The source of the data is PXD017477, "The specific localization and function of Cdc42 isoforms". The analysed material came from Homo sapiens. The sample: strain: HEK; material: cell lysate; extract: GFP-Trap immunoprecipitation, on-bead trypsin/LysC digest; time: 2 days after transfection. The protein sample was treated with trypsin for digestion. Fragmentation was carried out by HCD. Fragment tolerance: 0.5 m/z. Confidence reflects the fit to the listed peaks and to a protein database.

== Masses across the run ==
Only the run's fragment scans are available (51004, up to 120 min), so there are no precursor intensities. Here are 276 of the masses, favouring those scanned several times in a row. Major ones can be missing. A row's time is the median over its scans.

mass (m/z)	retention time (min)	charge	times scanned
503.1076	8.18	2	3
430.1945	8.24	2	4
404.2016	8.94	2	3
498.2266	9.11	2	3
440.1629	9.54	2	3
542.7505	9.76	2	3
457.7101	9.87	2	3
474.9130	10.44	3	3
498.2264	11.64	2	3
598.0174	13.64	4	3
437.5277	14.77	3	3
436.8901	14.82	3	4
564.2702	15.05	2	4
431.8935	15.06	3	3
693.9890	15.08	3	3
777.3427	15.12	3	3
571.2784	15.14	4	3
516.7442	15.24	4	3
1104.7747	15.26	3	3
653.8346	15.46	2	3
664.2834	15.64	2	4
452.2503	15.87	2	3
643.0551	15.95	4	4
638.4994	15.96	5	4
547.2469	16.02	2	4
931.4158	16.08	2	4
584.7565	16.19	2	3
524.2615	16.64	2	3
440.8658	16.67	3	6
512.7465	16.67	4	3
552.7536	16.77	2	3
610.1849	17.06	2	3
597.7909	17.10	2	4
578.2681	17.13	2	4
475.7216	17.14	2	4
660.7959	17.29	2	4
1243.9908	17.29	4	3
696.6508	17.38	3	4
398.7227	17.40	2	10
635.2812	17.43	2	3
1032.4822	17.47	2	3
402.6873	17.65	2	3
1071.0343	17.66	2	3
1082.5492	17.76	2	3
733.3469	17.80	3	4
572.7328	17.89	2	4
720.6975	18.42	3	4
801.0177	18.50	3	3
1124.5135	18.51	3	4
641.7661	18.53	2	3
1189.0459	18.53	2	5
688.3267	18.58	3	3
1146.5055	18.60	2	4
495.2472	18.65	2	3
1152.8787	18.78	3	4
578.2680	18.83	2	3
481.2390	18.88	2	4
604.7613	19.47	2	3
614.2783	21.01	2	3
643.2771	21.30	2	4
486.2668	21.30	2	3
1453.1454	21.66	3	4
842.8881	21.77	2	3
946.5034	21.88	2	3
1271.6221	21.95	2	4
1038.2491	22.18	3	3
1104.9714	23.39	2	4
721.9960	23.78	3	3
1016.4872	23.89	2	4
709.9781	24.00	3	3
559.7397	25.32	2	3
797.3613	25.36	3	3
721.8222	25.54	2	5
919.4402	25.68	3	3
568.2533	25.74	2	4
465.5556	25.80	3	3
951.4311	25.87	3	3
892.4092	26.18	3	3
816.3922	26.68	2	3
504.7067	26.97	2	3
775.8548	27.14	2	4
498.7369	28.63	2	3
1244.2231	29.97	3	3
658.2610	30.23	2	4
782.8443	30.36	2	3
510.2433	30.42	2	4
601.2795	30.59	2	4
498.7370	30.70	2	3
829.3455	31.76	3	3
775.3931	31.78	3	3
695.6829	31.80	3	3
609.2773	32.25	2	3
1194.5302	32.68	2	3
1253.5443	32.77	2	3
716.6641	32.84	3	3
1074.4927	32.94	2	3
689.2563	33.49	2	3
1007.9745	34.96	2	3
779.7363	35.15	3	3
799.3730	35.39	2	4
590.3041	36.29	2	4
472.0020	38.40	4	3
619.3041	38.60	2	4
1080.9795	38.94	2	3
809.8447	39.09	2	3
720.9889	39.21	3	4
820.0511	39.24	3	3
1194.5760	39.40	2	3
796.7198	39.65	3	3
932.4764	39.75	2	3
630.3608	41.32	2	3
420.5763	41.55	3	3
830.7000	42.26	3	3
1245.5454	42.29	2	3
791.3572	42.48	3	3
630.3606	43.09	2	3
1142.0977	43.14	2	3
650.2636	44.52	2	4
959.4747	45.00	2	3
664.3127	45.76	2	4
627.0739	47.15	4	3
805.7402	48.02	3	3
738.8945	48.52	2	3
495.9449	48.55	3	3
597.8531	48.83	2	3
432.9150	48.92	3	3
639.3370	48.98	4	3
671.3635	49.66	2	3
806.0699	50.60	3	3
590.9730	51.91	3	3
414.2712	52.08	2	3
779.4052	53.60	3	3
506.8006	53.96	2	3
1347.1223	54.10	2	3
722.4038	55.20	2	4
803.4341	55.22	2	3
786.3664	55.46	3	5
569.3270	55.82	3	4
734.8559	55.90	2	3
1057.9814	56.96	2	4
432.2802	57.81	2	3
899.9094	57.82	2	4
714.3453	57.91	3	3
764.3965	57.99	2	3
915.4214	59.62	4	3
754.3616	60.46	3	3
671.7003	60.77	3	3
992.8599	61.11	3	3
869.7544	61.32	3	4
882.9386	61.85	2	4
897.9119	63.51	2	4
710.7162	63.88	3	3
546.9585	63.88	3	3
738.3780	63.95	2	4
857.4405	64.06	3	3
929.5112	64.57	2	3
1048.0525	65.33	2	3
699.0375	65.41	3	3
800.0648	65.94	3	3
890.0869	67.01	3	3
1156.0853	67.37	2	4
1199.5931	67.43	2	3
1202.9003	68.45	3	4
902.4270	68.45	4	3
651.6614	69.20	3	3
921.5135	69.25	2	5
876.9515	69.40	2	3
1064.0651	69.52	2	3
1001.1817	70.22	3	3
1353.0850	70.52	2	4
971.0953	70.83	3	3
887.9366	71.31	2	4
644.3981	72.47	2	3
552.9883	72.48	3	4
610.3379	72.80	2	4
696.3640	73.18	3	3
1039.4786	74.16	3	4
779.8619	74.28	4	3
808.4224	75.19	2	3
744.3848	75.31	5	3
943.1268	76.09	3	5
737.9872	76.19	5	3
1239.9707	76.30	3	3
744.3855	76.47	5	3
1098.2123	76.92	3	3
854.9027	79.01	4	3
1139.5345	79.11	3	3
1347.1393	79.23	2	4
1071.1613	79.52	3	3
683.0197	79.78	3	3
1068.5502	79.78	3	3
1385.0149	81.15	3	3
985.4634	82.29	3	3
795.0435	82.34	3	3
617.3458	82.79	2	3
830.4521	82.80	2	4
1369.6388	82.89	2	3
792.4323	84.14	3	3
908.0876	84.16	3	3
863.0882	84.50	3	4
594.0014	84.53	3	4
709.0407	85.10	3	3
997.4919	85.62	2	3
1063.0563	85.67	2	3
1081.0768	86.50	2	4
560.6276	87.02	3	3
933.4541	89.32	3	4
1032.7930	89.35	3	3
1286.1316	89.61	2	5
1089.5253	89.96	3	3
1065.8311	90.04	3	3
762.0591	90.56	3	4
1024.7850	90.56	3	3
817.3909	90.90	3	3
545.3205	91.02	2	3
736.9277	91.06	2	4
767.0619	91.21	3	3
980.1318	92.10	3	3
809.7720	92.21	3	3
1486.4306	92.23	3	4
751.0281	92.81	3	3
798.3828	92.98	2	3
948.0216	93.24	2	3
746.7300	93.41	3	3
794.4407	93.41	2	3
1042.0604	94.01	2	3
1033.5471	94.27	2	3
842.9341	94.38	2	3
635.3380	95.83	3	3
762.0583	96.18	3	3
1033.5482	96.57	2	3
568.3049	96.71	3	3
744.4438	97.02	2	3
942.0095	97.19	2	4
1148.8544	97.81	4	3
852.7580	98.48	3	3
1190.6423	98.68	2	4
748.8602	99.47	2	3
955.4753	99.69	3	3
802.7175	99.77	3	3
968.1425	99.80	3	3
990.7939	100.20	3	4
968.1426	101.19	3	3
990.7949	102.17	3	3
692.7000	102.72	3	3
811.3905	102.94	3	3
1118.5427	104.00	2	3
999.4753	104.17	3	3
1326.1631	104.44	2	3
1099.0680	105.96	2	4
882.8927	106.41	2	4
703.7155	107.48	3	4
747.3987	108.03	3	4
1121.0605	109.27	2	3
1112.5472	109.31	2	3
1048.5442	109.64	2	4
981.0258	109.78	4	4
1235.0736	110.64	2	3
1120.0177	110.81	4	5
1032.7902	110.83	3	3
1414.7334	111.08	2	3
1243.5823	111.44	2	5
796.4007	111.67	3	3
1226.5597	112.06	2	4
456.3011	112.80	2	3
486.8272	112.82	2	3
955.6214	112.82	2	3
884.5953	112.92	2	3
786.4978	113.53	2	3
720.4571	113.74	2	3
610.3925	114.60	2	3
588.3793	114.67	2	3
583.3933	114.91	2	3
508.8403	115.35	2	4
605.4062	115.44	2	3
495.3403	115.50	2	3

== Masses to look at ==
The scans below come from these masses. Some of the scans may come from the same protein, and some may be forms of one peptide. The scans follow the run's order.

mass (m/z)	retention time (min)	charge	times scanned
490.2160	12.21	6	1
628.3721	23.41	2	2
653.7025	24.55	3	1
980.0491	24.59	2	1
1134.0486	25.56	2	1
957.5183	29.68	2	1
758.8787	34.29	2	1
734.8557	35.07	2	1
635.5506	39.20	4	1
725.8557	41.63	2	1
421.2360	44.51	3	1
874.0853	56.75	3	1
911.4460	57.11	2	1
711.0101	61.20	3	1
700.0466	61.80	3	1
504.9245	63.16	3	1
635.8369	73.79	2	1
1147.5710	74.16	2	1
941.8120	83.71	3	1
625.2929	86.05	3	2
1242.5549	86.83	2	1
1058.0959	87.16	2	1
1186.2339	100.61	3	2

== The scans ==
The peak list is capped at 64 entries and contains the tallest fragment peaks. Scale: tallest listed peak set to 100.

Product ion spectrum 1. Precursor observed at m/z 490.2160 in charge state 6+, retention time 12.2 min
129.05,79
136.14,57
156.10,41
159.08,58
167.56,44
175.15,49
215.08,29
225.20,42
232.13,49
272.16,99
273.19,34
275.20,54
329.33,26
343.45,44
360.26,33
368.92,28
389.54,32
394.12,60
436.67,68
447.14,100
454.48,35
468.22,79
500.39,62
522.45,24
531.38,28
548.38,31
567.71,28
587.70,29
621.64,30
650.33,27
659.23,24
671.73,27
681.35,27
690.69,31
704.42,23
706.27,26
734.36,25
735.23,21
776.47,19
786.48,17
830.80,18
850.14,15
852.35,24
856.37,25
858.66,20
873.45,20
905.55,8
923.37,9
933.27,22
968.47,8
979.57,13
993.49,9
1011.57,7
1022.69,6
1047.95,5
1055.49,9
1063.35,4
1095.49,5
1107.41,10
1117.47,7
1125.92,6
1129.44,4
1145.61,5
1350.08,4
Best hit: QGYHHEHSVDSSGHSGSHHSHTTSQGR
P(correct): 0.90
Source protein: Filaggrin (FLG, P20930), a common contaminant
Fragment annotation: {"136.14": "imm Y", "175.15": "y1", "232.13": "y2", "360.26": "y3", "447.14": "y4", "468.22": "b4-H2O", "548.38": "y5", "621.64": "y18+++", "734.36": "b6-H2O", "786.48": "y7", "830.80": "y16++ or b23+++", "852.35": "b16++", "856.37": "y8-NH3", "873.45": "y8", "993.49": "y9-NH3", "1129.44": "y10-H2O"}

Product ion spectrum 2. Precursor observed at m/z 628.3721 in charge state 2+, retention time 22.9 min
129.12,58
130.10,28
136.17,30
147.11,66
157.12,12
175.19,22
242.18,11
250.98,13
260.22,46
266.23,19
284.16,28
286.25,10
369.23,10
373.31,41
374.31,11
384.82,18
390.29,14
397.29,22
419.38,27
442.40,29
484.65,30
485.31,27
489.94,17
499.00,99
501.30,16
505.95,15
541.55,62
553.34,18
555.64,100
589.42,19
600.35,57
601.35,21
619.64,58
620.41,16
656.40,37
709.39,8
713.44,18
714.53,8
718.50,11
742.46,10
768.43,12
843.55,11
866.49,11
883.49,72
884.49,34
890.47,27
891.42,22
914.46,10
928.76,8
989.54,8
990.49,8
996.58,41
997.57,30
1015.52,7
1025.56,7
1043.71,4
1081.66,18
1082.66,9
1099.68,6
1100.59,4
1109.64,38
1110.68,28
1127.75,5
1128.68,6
Best hit: RESKVPADLLK
P(correct): 0.99
Source protein: DNA-dependent protein kinase catalytic subunit (PRKDC, P78527)
Fragment annotation: {"129.12": "a1 or y1-H2O", "147.11": "y1", "242.18": "y2-H2O", "260.22": "y2", "286.25": "b2", "373.31": "y3", "374.31": "y3 iso1", "384.82": "b7++", "442.40": "y8++ or b8++", "499.00": "b9++", "501.30": "b4", "600.35": "b5", "601.35": "b5 iso1", "619.64": "p-H2O++", "656.40": "y6", "768.43": "b7", "866.49": "b8-NH3", "883.49": "y8 or b8", "996.58": "b9", "997.57": "b9 iso1", "1081.66": "y10-H2O or a10", "1099.68": "y10", "1100.59": "y10 iso1", "1109.64": "b10", "1110.68": "b10 iso1"}

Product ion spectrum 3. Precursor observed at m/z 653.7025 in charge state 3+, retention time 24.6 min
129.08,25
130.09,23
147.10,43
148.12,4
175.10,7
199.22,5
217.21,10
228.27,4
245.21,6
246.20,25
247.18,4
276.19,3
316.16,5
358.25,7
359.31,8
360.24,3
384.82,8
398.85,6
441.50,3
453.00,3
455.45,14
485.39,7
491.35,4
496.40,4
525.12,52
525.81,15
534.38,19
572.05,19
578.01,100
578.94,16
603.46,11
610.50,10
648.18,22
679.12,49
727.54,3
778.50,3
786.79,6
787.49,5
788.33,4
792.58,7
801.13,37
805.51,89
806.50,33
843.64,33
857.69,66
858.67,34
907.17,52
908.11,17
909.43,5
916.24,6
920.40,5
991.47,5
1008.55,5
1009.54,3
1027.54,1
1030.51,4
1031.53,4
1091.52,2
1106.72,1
Best hit: IIIRGHDEREHPFLVK
P(correct): 0.99
Source protein: DNA-dependent protein kinase catalytic subunit (PRKDC, P78527)
Fragment annotation: {"129.08": "y1-H2O", "147.10": "y1", "199.22": "a2", "228.27": "y2-H2O", "246.20": "y2", "359.31": "y3", "360.24": "y3 iso1", "496.40": "b4", "534.38": "b13+++", "572.05": "b14+++", "578.01": "y9++", "603.46": "y5", "610.50": "b10++", "679.12": "b11++", "727.54": "b12++", "787.49": "b7-H2O", "801.13": "b13++", "805.51": "b7", "806.50": "b7 iso1", "857.69": "b14++", "907.17": "b15++", "1008.55": "y8-NH3", "1009.54": "y8-NH3 iso1"}

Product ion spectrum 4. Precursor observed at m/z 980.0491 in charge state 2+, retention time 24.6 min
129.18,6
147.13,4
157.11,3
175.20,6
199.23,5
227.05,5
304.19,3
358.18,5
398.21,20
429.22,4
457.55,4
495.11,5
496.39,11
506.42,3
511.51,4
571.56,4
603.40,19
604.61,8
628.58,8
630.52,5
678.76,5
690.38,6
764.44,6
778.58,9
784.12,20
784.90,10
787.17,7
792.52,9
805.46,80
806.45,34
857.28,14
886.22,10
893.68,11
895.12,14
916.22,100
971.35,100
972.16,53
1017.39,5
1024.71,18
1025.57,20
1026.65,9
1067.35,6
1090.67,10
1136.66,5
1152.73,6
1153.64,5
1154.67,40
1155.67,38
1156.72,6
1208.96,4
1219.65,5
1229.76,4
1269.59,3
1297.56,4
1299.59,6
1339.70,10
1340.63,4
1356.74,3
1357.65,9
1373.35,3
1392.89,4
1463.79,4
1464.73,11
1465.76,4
The same neutral mass as scan 3, in a different charge state and at about the same time. Recurring here: scan 3's b4, b7, y1 and y5.
Best hit: IIIRGHDEREHPFLVK
P(correct): 0.99
Source protein: DNA-dependent protein kinase catalytic subunit (PRKDC, P78527)
Fragment annotation: {"129.18": "y1-H2O", "147.13": "y1", "199.23": "a2", "227.05": "b2", "496.39": "b4", "506.42": "y4", "603.40": "y5", "690.38": "b6", "805.46": "b7", "806.45": "b7 iso1", "971.35": "p-H2O++", "1025.57": "y8", "1026.65": "y8 iso1", "1090.67": "b9", "1136.66": "y9-H2O", "1154.67": "y9", "1219.65": "b10", "1269.59": "y10", "1339.70": "b11-NH3", "1340.63": "b11-NH3 iso1", "1356.74": "b11", "1463.79": "y12"}

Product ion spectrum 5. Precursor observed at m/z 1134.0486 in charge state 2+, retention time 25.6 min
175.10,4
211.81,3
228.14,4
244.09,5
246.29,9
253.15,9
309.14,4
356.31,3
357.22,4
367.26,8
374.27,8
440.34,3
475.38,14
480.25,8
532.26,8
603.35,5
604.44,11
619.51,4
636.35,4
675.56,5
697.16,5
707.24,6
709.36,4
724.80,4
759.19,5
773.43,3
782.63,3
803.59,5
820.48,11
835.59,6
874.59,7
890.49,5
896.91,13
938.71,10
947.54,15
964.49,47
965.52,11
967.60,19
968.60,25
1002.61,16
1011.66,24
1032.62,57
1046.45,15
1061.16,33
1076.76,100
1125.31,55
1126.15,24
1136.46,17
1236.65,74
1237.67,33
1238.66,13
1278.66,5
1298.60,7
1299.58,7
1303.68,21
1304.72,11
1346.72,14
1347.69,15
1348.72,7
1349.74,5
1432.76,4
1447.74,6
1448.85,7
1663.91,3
Best hit: DHNIRAQEPESGLSEETQVK
P(correct): 0.99
Source protein: DNA-dependent protein kinase catalytic subunit (PRKDC, P78527)
Fragment annotation: {"228.14": "y2-H2O", "246.29": "y2", "253.15": "b2", "356.31": "y3-H2O", "357.22": "y3-NH3", "367.26": "b3", "374.27": "y3", "475.38": "y4", "480.25": "b4", "604.44": "y5", "636.35": "b5", "820.48": "y7", "835.59": "b7", "896.91": "b16++", "947.54": "b8-NH3 or b17++", "964.49": "b8", "965.52": "b8 iso1", "1002.61": "b18-H2O++", "1011.66": "b18++", "1061.16": "b19++", "1076.76": "y19++", "1125.31": "p-H2O++", "1303.68": "y12", "1304.72": "y12 iso1", "1432.76": "y13", "1447.74": "b13", "1663.91": "b15"}

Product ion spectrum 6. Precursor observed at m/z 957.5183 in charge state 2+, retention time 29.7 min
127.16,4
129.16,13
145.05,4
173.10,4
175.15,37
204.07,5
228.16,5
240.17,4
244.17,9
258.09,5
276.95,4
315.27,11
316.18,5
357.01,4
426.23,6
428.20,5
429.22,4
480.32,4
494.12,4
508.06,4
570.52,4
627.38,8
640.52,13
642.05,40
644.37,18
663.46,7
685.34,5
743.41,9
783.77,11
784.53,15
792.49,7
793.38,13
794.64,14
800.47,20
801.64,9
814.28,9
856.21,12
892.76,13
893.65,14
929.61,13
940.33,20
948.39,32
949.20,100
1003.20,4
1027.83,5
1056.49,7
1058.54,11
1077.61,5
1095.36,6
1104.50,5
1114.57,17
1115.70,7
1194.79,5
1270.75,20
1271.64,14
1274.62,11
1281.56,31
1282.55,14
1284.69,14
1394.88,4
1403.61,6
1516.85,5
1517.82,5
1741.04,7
Best hit: KIRLESEEEGVPSTAIR
P(correct): 0.99
Source protein: Cyclin-dependent kinase 1 (CDK1, P06493)
Fragment annotation: {"175.15": "y1", "627.38": "y6-NH3", "640.52": "b5", "644.37": "y6", "743.41": "y7", "800.47": "y8", "801.64": "y8 iso1", "893.65": "y16++", "929.61": "y9", "948.39": "p-H2O++", "1058.54": "y10", "1114.57": "b9", "1115.70": "b9 iso1", "1270.75": "b11", "1271.64": "b11 iso1", "1274.62": "y12", "1403.61": "y13", "1516.85": "y14", "1517.82": "y14 iso1"}

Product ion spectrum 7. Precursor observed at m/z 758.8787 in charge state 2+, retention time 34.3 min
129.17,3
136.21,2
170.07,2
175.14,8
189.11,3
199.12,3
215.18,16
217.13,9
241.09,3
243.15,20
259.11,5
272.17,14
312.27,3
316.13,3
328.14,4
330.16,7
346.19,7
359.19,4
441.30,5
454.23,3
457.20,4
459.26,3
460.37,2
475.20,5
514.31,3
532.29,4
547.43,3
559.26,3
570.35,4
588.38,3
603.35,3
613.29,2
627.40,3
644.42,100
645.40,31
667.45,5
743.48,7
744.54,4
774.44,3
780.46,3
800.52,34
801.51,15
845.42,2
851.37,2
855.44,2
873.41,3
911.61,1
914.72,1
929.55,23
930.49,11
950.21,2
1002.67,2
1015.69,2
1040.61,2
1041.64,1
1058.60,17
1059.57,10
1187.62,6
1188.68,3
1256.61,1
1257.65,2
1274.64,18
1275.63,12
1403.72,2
Relative to scan 6, the neutral mass is about 397.28 Da lighter. The peaks in common include that scan's y1, y6, y7, y8, y9, y10, y12 and y13. Shifted by that mass: scan 6's b5 to 243.15 (b2 here), b11 to 873.41 (b8 here).
Best hit: LESEEEGVPSTAIR
P(correct): 0.99
Source protein: Cyclin-dependent kinase 1 (CDK1, P06493)
Fragment annotation: {"175.14": "y1", "215.18": "a2", "243.15": "b2", "312.27": "b3-H2O", "330.16": "b3", "359.19": "y3", "441.30": "b4-H2O", "459.26": "b4", "460.37": "y4", "547.43": "y5", "570.35": "b5-H2O", "588.38": "b5", "627.40": "y6-NH3", "644.42": "y6", "645.40": "y6 iso1", "743.48": "y7", "744.54": "y7 iso1", "774.44": "b7", "800.52": "y8", "801.51": "y8 iso1", "845.42": "a8", "855.44": "b8-H2O", "873.41": "b8", "911.61": "y9-H2O", "929.55": "y9", "930.49": "y9 iso1", "1040.61": "y10-H2O", "1058.60": "y10", "1059.57": "y10 iso1", "1187.62": "y11", "1188.68": "y11 iso1", "1256.61": "y12-H2O", "1257.65": "y12-NH3", "1274.64": "y12", "1275.63": "y12 iso1", "1403.72": "y13"}

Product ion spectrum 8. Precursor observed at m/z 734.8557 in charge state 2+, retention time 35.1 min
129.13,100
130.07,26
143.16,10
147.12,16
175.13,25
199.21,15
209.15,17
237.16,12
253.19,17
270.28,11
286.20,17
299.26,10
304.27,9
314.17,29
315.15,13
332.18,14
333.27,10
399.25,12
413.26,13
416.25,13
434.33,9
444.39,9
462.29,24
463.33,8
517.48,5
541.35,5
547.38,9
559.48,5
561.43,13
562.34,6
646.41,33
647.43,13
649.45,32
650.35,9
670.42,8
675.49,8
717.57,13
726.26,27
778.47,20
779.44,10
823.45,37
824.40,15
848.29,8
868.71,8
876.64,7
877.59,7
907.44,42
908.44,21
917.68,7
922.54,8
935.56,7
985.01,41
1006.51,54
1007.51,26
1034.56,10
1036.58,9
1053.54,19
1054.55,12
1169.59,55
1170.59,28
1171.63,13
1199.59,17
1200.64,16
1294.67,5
Best hit: LRYGMSDVMPSGR
P(correct): 0.99
Source protein: Pumilio homolog 1 (PUM1, Q14671)
Fragment annotation: {"175.13": "y1", "253.19": "b2-NH3", "270.28": "b2", "399.25": "y4-NH3", "416.25": "y4 or b3-NH3", "547.38": "y5", "646.41": "y6", "647.43": "y6 iso1", "823.45": "b7", "824.40": "b7 iso1", "922.54": "b8", "1036.58": "y10", "1053.54": "b9", "1054.55": "b9 iso1", "1199.59": "y11", "1200.64": "y11 iso1", "1294.67": "b12"}

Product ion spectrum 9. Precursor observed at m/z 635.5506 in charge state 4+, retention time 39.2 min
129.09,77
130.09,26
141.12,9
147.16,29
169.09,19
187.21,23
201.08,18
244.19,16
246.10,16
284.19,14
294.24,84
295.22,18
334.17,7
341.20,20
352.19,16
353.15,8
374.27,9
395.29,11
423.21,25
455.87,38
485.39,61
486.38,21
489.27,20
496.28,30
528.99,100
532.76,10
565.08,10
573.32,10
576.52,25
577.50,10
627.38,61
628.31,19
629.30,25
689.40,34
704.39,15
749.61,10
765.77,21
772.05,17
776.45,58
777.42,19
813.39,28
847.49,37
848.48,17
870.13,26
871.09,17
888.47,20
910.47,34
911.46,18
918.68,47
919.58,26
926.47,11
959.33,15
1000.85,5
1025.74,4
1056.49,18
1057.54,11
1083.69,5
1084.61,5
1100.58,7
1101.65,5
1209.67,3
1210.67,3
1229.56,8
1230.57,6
Best hit: MNKDSKPPGNLKECSPWMSDFK
P(correct): 0.90
Source protein: DNA-dependent protein kinase catalytic subunit (PRKDC, P78527)
Fragment annotation: {"129.09": "y1-H2O", "147.16": "y1", "246.10": "b2", "294.24": "y2", "374.27": "b3", "455.87": "y7++", "489.27": "b4", "496.28": "y4", "528.99": "y13+++", "627.38": "y5", "628.31": "y5 iso1", "704.39": "b6", "749.61": "b20+++", "765.77": "y20+++", "772.05": "b14++", "813.39": "y6", "870.13": "y15++", "910.47": "y7", "911.46": "y7 iso1", "918.68": "y16++", "1083.69": "y19++", "1100.58": "y9", "1101.65": "y9 iso1", "1229.56": "y10", "1230.57": "y10 iso1"}

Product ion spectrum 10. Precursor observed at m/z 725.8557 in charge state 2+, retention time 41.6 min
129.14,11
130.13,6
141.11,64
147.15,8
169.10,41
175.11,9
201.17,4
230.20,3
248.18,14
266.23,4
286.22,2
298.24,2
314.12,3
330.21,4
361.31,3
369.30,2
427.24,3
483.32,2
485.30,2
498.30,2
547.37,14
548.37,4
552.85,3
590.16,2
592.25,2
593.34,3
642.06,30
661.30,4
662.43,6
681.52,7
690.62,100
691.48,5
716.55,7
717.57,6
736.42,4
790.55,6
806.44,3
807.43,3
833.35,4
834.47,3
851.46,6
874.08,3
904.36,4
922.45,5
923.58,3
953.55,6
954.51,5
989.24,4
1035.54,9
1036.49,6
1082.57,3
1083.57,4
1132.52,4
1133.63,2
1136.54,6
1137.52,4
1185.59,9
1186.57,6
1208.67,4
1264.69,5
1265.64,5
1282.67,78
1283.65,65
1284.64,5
Best hit: APPCEYKDWLTK
P(correct): 0.90
Source protein: DNA-dependent protein kinase catalytic subunit (PRKDC, P78527)
Fragment annotation: {"129.14": "y1-H2O", "141.11": "a2", "147.15": "y1", "169.10": "b2", "230.20": "y2-H2O", "248.18": "y2 or b3-H2O", "266.23": "b3", "361.31": "y3", "369.30": "b4", "498.30": "b5", "547.37": "y4", "548.37": "y4 iso1", "642.06": "y10++", "661.30": "b6", "662.43": "y5", "690.62": "y11++", "790.55": "y6", "904.36": "b8", "953.55": "y7", "1082.57": "y8", "1185.59": "y9", "1264.69": "y10-H2O", "1265.64": "y10-NH3", "1282.67": "y10", "1283.65": "y10 iso1"}

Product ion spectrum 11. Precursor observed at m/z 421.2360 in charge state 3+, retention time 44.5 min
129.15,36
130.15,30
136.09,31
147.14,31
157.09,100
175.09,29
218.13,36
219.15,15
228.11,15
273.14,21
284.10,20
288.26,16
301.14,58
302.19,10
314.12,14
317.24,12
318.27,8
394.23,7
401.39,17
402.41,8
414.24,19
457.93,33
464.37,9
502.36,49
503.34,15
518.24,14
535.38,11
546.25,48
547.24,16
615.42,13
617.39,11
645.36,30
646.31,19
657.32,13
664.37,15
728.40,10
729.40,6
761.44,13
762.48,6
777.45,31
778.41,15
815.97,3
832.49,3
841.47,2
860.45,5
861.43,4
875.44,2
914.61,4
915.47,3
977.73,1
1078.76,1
Best hit: AIYHLEAFVAK
P(correct): 0.90
Other candidates: EEAKAKM[Oxidation]GLLR, 0.05
Different peptides fit this precursor.
Source protein: Replication factor C subunit 3 (RFC3, P40938)
Fragment annotation for the leading candidate: {"129.15": "y1-H2O", "136.09": "imm Y", "147.14": "y1", "157.09": "a2", "218.13": "y2", "317.24": "y3", "457.93": "y8++", "464.37": "y4", "535.38": "y5", "664.37": "y6", "777.45": "y7", "778.41": "y7 iso1", "914.61": "y8", "915.47": "y8 iso1"}

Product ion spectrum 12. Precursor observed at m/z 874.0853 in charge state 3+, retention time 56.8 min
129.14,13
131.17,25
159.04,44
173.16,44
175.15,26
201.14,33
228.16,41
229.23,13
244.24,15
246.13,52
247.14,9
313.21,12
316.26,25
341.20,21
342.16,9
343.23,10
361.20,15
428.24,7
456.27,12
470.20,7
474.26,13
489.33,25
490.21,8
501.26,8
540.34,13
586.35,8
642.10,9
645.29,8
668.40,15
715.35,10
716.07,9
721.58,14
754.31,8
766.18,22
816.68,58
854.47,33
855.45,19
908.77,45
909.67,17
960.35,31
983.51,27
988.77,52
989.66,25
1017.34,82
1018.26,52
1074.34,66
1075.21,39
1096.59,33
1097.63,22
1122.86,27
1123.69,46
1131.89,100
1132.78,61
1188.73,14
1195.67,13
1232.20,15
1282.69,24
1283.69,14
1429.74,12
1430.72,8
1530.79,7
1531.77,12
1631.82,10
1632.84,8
Best hit: SASLDNGGCALTTFSVLEGEKNNHR
P(correct): 0.90
Source protein: Sterol O-acyltransferase 1 (SOAT1, P35610)
Fragment annotation: {"131.17": "a2", "159.04": "b2", "175.15": "y1", "228.16": "b3-H2O", "246.13": "b3", "341.20": "b4-H2O", "456.27": "b5-H2O", "474.26": "b5", "540.34": "y4", "642.10": "y11++", "645.29": "b7", "668.40": "y5", "715.35": "y12++", "766.18": "y13++", "816.68": "y14++", "854.47": "y7", "855.45": "y7 iso1", "908.77": "y16++", "960.35": "y17++", "983.51": "y8", "988.77": "y18++", "1017.34": "y19++", "1074.34": "y20++", "1096.59": "y9", "1097.63": "y9 iso1", "1131.89": "y21++", "1195.67": "y10", "1282.69": "y11", "1283.69": "y11 iso1", "1429.74": "y12", "1430.72": "y12 iso1", "1530.79": "y13", "1631.82": "y14", "1632.84": "y14 iso1"}

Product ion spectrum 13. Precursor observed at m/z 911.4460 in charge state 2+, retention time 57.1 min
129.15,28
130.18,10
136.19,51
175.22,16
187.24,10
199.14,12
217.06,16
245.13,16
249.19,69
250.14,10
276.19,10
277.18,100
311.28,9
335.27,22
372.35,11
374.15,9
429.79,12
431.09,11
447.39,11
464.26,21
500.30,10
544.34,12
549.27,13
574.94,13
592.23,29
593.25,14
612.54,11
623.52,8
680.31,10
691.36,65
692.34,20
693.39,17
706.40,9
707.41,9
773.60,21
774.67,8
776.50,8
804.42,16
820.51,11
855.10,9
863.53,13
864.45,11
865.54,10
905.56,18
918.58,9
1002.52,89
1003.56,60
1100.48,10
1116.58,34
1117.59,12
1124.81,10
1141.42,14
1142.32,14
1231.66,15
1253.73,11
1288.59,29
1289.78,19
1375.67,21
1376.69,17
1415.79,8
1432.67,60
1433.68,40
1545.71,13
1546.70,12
Best hit: YLIGSGDNPTIVQEGCR
P(correct): 0.90
Source protein: Ankyrin repeat and LEM domain-containing protein 2 (ANKLE2, Q86XL3)
Fragment annotation: {"175.22": "y1", "249.19": "a2", "277.18": "b2", "335.27": "y3", "372.35": "b3-H2O", "447.39": "b4", "464.26": "y4", "592.23": "y5", "593.25": "y5 iso1", "691.36": "y6", "692.34": "y6 iso1", "706.40": "b7", "773.60": "y15++", "804.42": "y7", "820.51": "b8", "905.56": "y8", "1002.52": "y9", "1003.56": "y9 iso1", "1116.58": "y10", "1117.59": "y10 iso1", "1231.66": "y11", "1288.59": "y12", "1289.78": "y12 iso1", "1375.67": "y13", "1376.69": "y13 iso1", "1432.67": "y14", "1433.68": "y14 iso1", "1545.71": "y15", "1546.70": "y15 iso1"}

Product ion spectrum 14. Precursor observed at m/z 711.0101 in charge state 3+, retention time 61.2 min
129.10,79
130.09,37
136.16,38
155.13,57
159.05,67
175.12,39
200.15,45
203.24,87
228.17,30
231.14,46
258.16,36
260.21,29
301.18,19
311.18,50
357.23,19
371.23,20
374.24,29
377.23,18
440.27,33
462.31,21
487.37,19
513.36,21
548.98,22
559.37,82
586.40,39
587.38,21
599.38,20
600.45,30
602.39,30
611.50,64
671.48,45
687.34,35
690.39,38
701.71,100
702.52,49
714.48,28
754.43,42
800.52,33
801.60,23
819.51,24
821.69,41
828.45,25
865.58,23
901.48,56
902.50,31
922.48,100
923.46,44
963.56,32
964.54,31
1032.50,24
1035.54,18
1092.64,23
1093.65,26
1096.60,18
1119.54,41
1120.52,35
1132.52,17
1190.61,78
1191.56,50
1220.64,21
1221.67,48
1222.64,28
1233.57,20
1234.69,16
Best hit: LNEKNPDVDAICEMPSLSR
P(correct): 0.90
Source protein: DNA excision repair protein ERCC-6-like (ERCC6L, Q2NKX8)
Fragment annotation: {"175.12": "y1", "200.15": "a2", "228.17": "b2", "357.23": "b3", "462.31": "y4", "513.36": "b9++", "548.98": "b10++", "559.37": "y5", "599.38": "b5", "602.39": "y11-H2O++", "611.50": "y11++", "690.39": "y6", "819.51": "y7", "922.48": "y8", "923.46": "y8 iso1", "1035.54": "y9", "1096.60": "b10", "1221.67": "y11", "1222.64": "y11 iso1"}

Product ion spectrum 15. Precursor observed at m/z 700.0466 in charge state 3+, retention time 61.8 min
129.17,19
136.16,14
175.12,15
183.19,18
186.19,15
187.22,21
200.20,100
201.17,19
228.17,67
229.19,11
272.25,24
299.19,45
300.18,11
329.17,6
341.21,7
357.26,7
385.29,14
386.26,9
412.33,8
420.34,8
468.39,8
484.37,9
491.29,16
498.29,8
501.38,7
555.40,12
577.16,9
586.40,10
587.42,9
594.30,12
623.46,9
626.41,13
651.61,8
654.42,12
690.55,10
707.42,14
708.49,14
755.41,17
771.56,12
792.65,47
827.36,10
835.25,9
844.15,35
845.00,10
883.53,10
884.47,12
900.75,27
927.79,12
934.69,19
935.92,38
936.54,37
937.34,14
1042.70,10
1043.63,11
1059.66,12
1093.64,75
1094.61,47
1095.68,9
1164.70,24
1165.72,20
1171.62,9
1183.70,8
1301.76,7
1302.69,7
Best hit: NLALCPANHAPLQEAAVIPR
P(correct): 0.90
Source protein: Junction plakoglobin (JUP, P14923)
Fragment annotation: {"175.12": "y1", "200.20": "a2", "228.17": "b2", "272.25": "y2", "299.19": "b3", "385.29": "y3", "412.33": "b4", "484.37": "y4", "498.29": "b5-NH3", "555.40": "y5", "594.30": "b6-H2O", "626.41": "y6", "651.61": "y12++", "755.41": "y7", "792.65": "y15++", "844.15": "y16++", "883.53": "y8", "900.75": "y17++", "935.92": "y18++", "1093.64": "y10", "1094.61": "y10 iso1", "1164.70": "y11", "1165.72": "y11 iso1", "1301.76": "y12"}

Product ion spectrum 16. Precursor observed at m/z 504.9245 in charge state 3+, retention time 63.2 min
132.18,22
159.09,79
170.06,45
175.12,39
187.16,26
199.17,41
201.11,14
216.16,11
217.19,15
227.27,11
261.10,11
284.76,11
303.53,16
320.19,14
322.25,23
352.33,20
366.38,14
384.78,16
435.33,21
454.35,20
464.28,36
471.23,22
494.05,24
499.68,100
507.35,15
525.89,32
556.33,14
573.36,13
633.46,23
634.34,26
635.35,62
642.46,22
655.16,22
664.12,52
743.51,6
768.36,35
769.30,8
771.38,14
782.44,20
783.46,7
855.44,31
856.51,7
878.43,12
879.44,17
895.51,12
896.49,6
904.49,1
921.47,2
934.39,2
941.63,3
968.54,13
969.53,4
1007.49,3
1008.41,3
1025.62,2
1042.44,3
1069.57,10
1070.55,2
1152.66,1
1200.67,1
Best hit: GEQRYPFEALFR
P(correct): 0.99
Source protein: Vacuolar protein sorting-associated protein 52 homolog (VPS52, Q8N1B4)
Fragment annotation: {"159.09": "a2", "175.12": "y1", "187.16": "b2", "322.25": "y2", "366.38": "b6++", "435.33": "y3", "471.23": "b4", "634.34": "b5", "635.35": "y5", "664.12": "y10++", "782.44": "y6", "783.46": "y6 iso1", "878.43": "b7", "879.44": "y7", "1007.49": "b8", "1025.62": "y8-NH3", "1042.44": "y8"}

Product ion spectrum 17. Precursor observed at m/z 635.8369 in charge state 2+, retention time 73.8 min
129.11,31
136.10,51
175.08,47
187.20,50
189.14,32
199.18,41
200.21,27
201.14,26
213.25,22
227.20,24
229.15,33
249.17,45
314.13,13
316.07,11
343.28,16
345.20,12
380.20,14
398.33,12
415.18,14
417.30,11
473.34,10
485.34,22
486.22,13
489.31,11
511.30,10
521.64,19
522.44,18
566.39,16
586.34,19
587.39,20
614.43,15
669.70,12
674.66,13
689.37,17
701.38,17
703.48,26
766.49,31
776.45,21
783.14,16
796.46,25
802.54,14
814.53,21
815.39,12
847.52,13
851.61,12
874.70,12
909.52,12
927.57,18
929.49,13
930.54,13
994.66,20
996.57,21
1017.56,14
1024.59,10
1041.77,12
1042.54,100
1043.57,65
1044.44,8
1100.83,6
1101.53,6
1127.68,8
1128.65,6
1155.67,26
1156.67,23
Best hit: LYAEHSLLDLP
P(correct): 0.85
Other candidates: other, 0.15
Source protein: Ceramide-1-phosphate transfer protein (CPTP, Q5TA50)
Fragment annotation: {"136.10": "imm Y", "229.15": "y2", "249.17": "a2", "614.43": "b5", "701.38": "b6", "776.45": "y7-H2O", "796.46": "b7-H2O", "814.53": "b7", "815.39": "b7 iso1", "909.52": "b8-H2O", "927.57": "b8", "994.66": "y9", "1024.59": "b9-H2O", "1042.54": "b9", "1043.57": "b9 iso1", "1127.68": "a10", "1155.67": "b10", "1156.67": "b10 iso1"}

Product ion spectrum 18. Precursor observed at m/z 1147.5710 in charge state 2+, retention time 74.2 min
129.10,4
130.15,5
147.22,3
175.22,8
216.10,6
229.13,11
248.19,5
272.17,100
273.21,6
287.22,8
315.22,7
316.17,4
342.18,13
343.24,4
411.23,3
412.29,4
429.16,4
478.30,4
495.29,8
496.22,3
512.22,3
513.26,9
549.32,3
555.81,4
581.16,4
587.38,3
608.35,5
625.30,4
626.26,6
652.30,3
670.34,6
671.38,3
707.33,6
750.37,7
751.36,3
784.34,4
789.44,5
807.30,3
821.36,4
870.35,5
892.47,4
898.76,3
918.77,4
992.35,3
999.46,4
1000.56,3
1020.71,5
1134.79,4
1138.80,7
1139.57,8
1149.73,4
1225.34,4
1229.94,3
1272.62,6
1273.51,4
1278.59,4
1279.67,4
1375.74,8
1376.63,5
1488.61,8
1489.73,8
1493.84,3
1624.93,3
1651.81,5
Best hit: DLLLNTMSQEEKAAYLSDPR
P(correct): 0.99
Source protein: DNA-dependent protein kinase catalytic subunit (PRKDC, P78527)
Fragment annotation: {"175.22": "y1", "229.13": "b2", "272.17": "y2", "342.18": "b3", "587.38": "y5", "652.30": "b6-H2O", "670.34": "b6", "671.38": "b6 iso1", "750.37": "y6", "751.36": "y6 iso1", "784.34": "b7-NH3", "821.36": "y7", "870.35": "b8-H2O", "892.47": "y8", "999.46": "b9-NH3", "1149.73": "y10", "1278.59": "y11", "1279.67": "y11 iso1", "1493.84": "y13"}

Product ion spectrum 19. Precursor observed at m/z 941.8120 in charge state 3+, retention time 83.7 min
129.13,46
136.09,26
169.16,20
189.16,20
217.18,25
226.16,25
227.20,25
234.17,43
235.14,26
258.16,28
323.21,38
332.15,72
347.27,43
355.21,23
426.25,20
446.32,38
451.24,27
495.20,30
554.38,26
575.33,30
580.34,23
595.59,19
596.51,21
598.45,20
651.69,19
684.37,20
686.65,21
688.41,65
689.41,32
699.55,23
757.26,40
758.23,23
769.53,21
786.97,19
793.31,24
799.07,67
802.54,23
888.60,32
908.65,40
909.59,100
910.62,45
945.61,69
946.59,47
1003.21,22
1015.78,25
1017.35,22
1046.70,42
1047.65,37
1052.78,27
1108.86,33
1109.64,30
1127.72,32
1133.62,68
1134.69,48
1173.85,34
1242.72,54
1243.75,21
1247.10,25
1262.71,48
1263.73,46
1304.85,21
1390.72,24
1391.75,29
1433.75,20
Best hit: ICDFENASKPQSIQESTGSIIEVLSK
P(correct): 0.90
Source protein: Peroxisomal multifunctional enzyme type 2 (HSD17B4, P51659)
Fragment annotation: {"129.13": "y1-H2O", "189.16": "a2", "217.18": "b2 or y2-NH3", "234.17": "y2", "332.15": "b3", "347.27": "y3", "446.32": "y4", "451.24": "a4", "575.33": "y5", "688.41": "y6", "689.41": "y6 iso1", "786.97": "y15-H2O++", "793.31": "b7", "888.60": "y8", "908.65": "y17++", "945.61": "y9", "946.59": "y9 iso1", "1003.21": "b19-H2O++", "1046.70": "y10", "1108.86": "y21++", "1133.62": "y11", "1134.69": "y11 iso1", "1247.10": "y23++", "1262.71": "y12", "1263.73": "y12 iso1", "1390.72": "y13", "1433.75": "b13"}

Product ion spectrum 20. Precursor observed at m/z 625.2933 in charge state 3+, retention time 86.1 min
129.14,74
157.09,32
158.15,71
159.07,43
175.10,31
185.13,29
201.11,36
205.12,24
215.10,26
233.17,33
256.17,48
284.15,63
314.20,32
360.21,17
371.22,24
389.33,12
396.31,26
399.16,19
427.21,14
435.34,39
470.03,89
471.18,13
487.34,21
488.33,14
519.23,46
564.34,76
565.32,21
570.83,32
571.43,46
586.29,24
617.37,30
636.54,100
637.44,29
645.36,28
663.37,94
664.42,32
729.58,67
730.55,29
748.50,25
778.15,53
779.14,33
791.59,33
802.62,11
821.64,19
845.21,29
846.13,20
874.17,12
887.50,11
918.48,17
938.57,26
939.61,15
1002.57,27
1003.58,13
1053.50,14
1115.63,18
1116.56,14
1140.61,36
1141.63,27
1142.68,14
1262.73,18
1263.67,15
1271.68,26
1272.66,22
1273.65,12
Best hit: ECSPWMSDFKVEFLR
P(correct): 0.90
Source protein: DNA-dependent protein kinase catalytic subunit (PRKDC, P78527)
Fragment annotation: {"157.09": "y1-H2O", "158.15": "y1-NH3", "159.07": "imm W", "175.10": "y1", "205.12": "a2", "215.10": "b2-H2O", "233.17": "b2", "396.31": "y6++", "399.16": "b4-H2O", "435.34": "y3", "470.03": "y7++", "519.23": "y12+++", "564.34": "y4", "565.32": "y4 iso1", "570.83": "y9++", "636.54": "y10++", "645.36": "y5-H2O", "663.37": "y5", "664.42": "y5 iso1", "729.58": "y11++", "778.15": "y12++", "791.59": "y6", "821.64": "y13++", "938.57": "y7", "939.61": "y7 iso1", "1053.50": "y8", "1140.61": "y9", "1141.63": "y9 iso1", "1271.68": "y10", "1272.66": "y10 iso1"}

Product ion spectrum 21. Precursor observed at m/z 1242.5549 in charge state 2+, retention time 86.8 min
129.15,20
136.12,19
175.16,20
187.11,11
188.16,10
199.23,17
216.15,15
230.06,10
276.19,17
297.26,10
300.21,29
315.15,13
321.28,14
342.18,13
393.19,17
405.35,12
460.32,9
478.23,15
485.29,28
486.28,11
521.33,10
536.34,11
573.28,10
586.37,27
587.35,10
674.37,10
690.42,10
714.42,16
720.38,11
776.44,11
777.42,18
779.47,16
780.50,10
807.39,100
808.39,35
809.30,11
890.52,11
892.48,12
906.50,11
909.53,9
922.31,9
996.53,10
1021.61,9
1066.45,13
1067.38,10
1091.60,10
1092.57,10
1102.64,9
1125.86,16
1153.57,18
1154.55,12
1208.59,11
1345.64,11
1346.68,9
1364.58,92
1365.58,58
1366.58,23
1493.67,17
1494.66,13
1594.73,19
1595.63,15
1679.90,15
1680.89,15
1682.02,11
Best hit: GELLGCFGLTEPNSGSDPSSMETR
P(correct): 0.90
Source protein: Glutaryl-CoA dehydrogenase, mitochondrial (GCDH, Q92947)
Fragment annotation: {"175.16": "y1", "187.11": "b2", "276.19": "y2", "300.21": "b3", "405.35": "y3", "536.34": "y4", "573.28": "b6", "720.38": "b7", "777.42": "b8", "807.39": "y7", "808.39": "y7 iso1", "890.52": "b9", "922.31": "y8", "1066.45": "y10", "1067.38": "y10 iso1", "1092.57": "a11", "1102.64": "b11-H2O", "1153.57": "y11", "1154.55": "y11 iso1", "1364.58": "y13", "1365.58": "y13 iso1", "1493.67": "y14", "1494.66": "y14 iso1", "1594.73": "y15", "1595.63": "y15 iso1"}

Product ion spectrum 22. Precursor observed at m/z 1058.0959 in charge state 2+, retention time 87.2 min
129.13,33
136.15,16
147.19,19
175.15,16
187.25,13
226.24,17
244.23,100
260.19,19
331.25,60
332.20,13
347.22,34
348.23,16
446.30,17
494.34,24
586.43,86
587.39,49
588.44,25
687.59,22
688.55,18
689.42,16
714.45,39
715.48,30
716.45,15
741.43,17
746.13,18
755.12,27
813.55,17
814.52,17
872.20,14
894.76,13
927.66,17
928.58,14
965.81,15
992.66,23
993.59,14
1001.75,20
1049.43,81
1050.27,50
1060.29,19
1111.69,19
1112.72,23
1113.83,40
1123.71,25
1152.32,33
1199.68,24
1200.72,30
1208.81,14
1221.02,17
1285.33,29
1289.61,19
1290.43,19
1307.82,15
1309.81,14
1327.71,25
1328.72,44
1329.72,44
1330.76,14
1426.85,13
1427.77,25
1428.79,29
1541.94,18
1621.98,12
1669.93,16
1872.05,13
Best hit: LPSNTLDRLLALNSLYSPK
P(correct): 0.99
Source protein: DNA-dependent protein kinase catalytic subunit (PRKDC, P78527)
Fragment annotation: {"129.13": "y1-H2O", "136.15": "imm Y", "147.19": "y1", "226.24": "y2-H2O", "244.23": "y2", "331.25": "y3", "494.34": "y4", "741.43": "b7", "755.12": "b14++", "992.66": "y9 or b9-H2O", "1001.75": "y18++", "1049.43": "p-H2O++", "1123.71": "b10", "1307.82": "b12", "1621.98": "b15", "1872.05": "b17"}

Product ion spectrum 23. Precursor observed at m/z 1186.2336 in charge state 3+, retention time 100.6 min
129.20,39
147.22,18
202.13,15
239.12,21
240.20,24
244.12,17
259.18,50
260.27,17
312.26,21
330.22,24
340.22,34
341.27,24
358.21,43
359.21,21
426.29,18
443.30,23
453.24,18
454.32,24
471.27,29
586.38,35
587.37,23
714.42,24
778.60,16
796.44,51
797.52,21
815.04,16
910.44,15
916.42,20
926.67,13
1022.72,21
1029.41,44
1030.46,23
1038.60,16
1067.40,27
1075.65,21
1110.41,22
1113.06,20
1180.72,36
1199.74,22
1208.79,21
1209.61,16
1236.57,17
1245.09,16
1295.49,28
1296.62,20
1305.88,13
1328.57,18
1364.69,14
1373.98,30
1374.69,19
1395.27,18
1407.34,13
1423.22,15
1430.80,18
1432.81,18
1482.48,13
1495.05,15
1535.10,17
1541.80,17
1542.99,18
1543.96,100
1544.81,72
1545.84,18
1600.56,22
Best hit: SNGVLPELFQCHGTADELVLHSWAEETNSMLK selected as M+1
P(correct): 0.40
Other candidates: SNGVLPELFQ[+0.9840]CHGTADELVLHSWAEETNSMLK, 0.35; other, 0.25
Deamidation and a 13C precursor both add about 1 Da.
Source protein: Lysophospholipase-like protein 1 (LYPLAL1, Q5VWZ2), if the peptide is right
Fragment annotation for the leading candidate: {"129.20": "y1-H2O", "147.22": "y1", "202.13": "b2", "259.18": "b3", "330.22": "a4", "340.22": "b4-H2O", "358.21": "b4", "443.30": "a5", "453.24": "b5-H2O", "454.32": "b5-NH3", "471.27": "b5", "916.42": "y24+++", "1022.72": "y9", "1029.41": "y27+++", "1208.79": "y10", "1209.61": "y10 iso1", "1236.57": "y22++", "1295.49": "y11", "1296.62": "y11 iso1", "1364.69": "b13-H2O or y24-H2O++", "1373.98": "y24++", "1423.22": "b26-H2O++", "1432.81": "y12", "1495.05": "y26++"}

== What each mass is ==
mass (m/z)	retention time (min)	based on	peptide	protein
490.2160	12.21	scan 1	QGYHHEHSVDSSGHSGSHHSHTTSQGR	FLG, a contaminant
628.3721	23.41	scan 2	RESKVPADLLK	PRKDC
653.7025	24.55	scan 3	IIIRGHDEREHPFLVK	PRKDC
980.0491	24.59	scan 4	IIIRGHDEREHPFLVK	PRKDC
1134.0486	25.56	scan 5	DHNIRAQEPESGLSEETQVK	PRKDC
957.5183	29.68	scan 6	KIRLESEEEGVPSTAIR	CDK1
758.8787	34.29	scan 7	LESEEEGVPSTAIR	CDK1
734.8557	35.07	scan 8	LRYGMSDVMPSGR	PUM1
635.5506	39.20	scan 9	MNKDSKPPGNLKECSPWMSDFK	PRKDC
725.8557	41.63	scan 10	APPCEYKDWLTK	PRKDC
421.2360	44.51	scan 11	AIYHLEAFVAK	RFC3
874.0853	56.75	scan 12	SASLDNGGCALTTFSVLEGEKNNHR	SOAT1
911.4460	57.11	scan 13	YLIGSGDNPTIVQEGCR	ANKLE2
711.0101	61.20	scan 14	LNEKNPDVDAICEMPSLSR	ERCC6L
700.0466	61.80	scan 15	NLALCPANHAPLQEAAVIPR	JUP
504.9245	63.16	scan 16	GEQRYPFEALFR	VPS52
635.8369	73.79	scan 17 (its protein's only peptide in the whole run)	LYAEHSLLDLP	CPTP (rests on one peptide)
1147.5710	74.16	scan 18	DLLLNTMSQEEKAAYLSDPR	PRKDC
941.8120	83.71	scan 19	ICDFENASKPQSIQESTGSIIEVLSK	HSD17B4
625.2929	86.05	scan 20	ECSPWMSDFKVEFLR	PRKDC
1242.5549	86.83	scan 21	GELLGCFGLTEPNSGSDPSSMETR	GCDH
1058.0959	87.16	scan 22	LPSNTLDRLLALNSLYSPK	PRKDC
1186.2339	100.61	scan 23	SNGVLPELFQCHGTADELVLHSWAEETNSMLK selected as M+1 (only a guess)	LYPLAL1, if the peptide is right

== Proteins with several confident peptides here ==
- Scans 2, 3, 4, 5, 9, 10, 18, 20 and 22: 8 peptides of DNA-dependent protein kinase catalytic subunit (PRKDC, P78527). These scans cover residues 2531-2549, 3670-3696, 3738-3753, 3814-3845, 3874-3884 and 4086-4105 of its 4128 residues.
- Scans 6 and 7: 2 peptides of Cyclin-dependent kinase 1 (CDK1, P06493). These scans cover residues 34-50 of its 297 residues.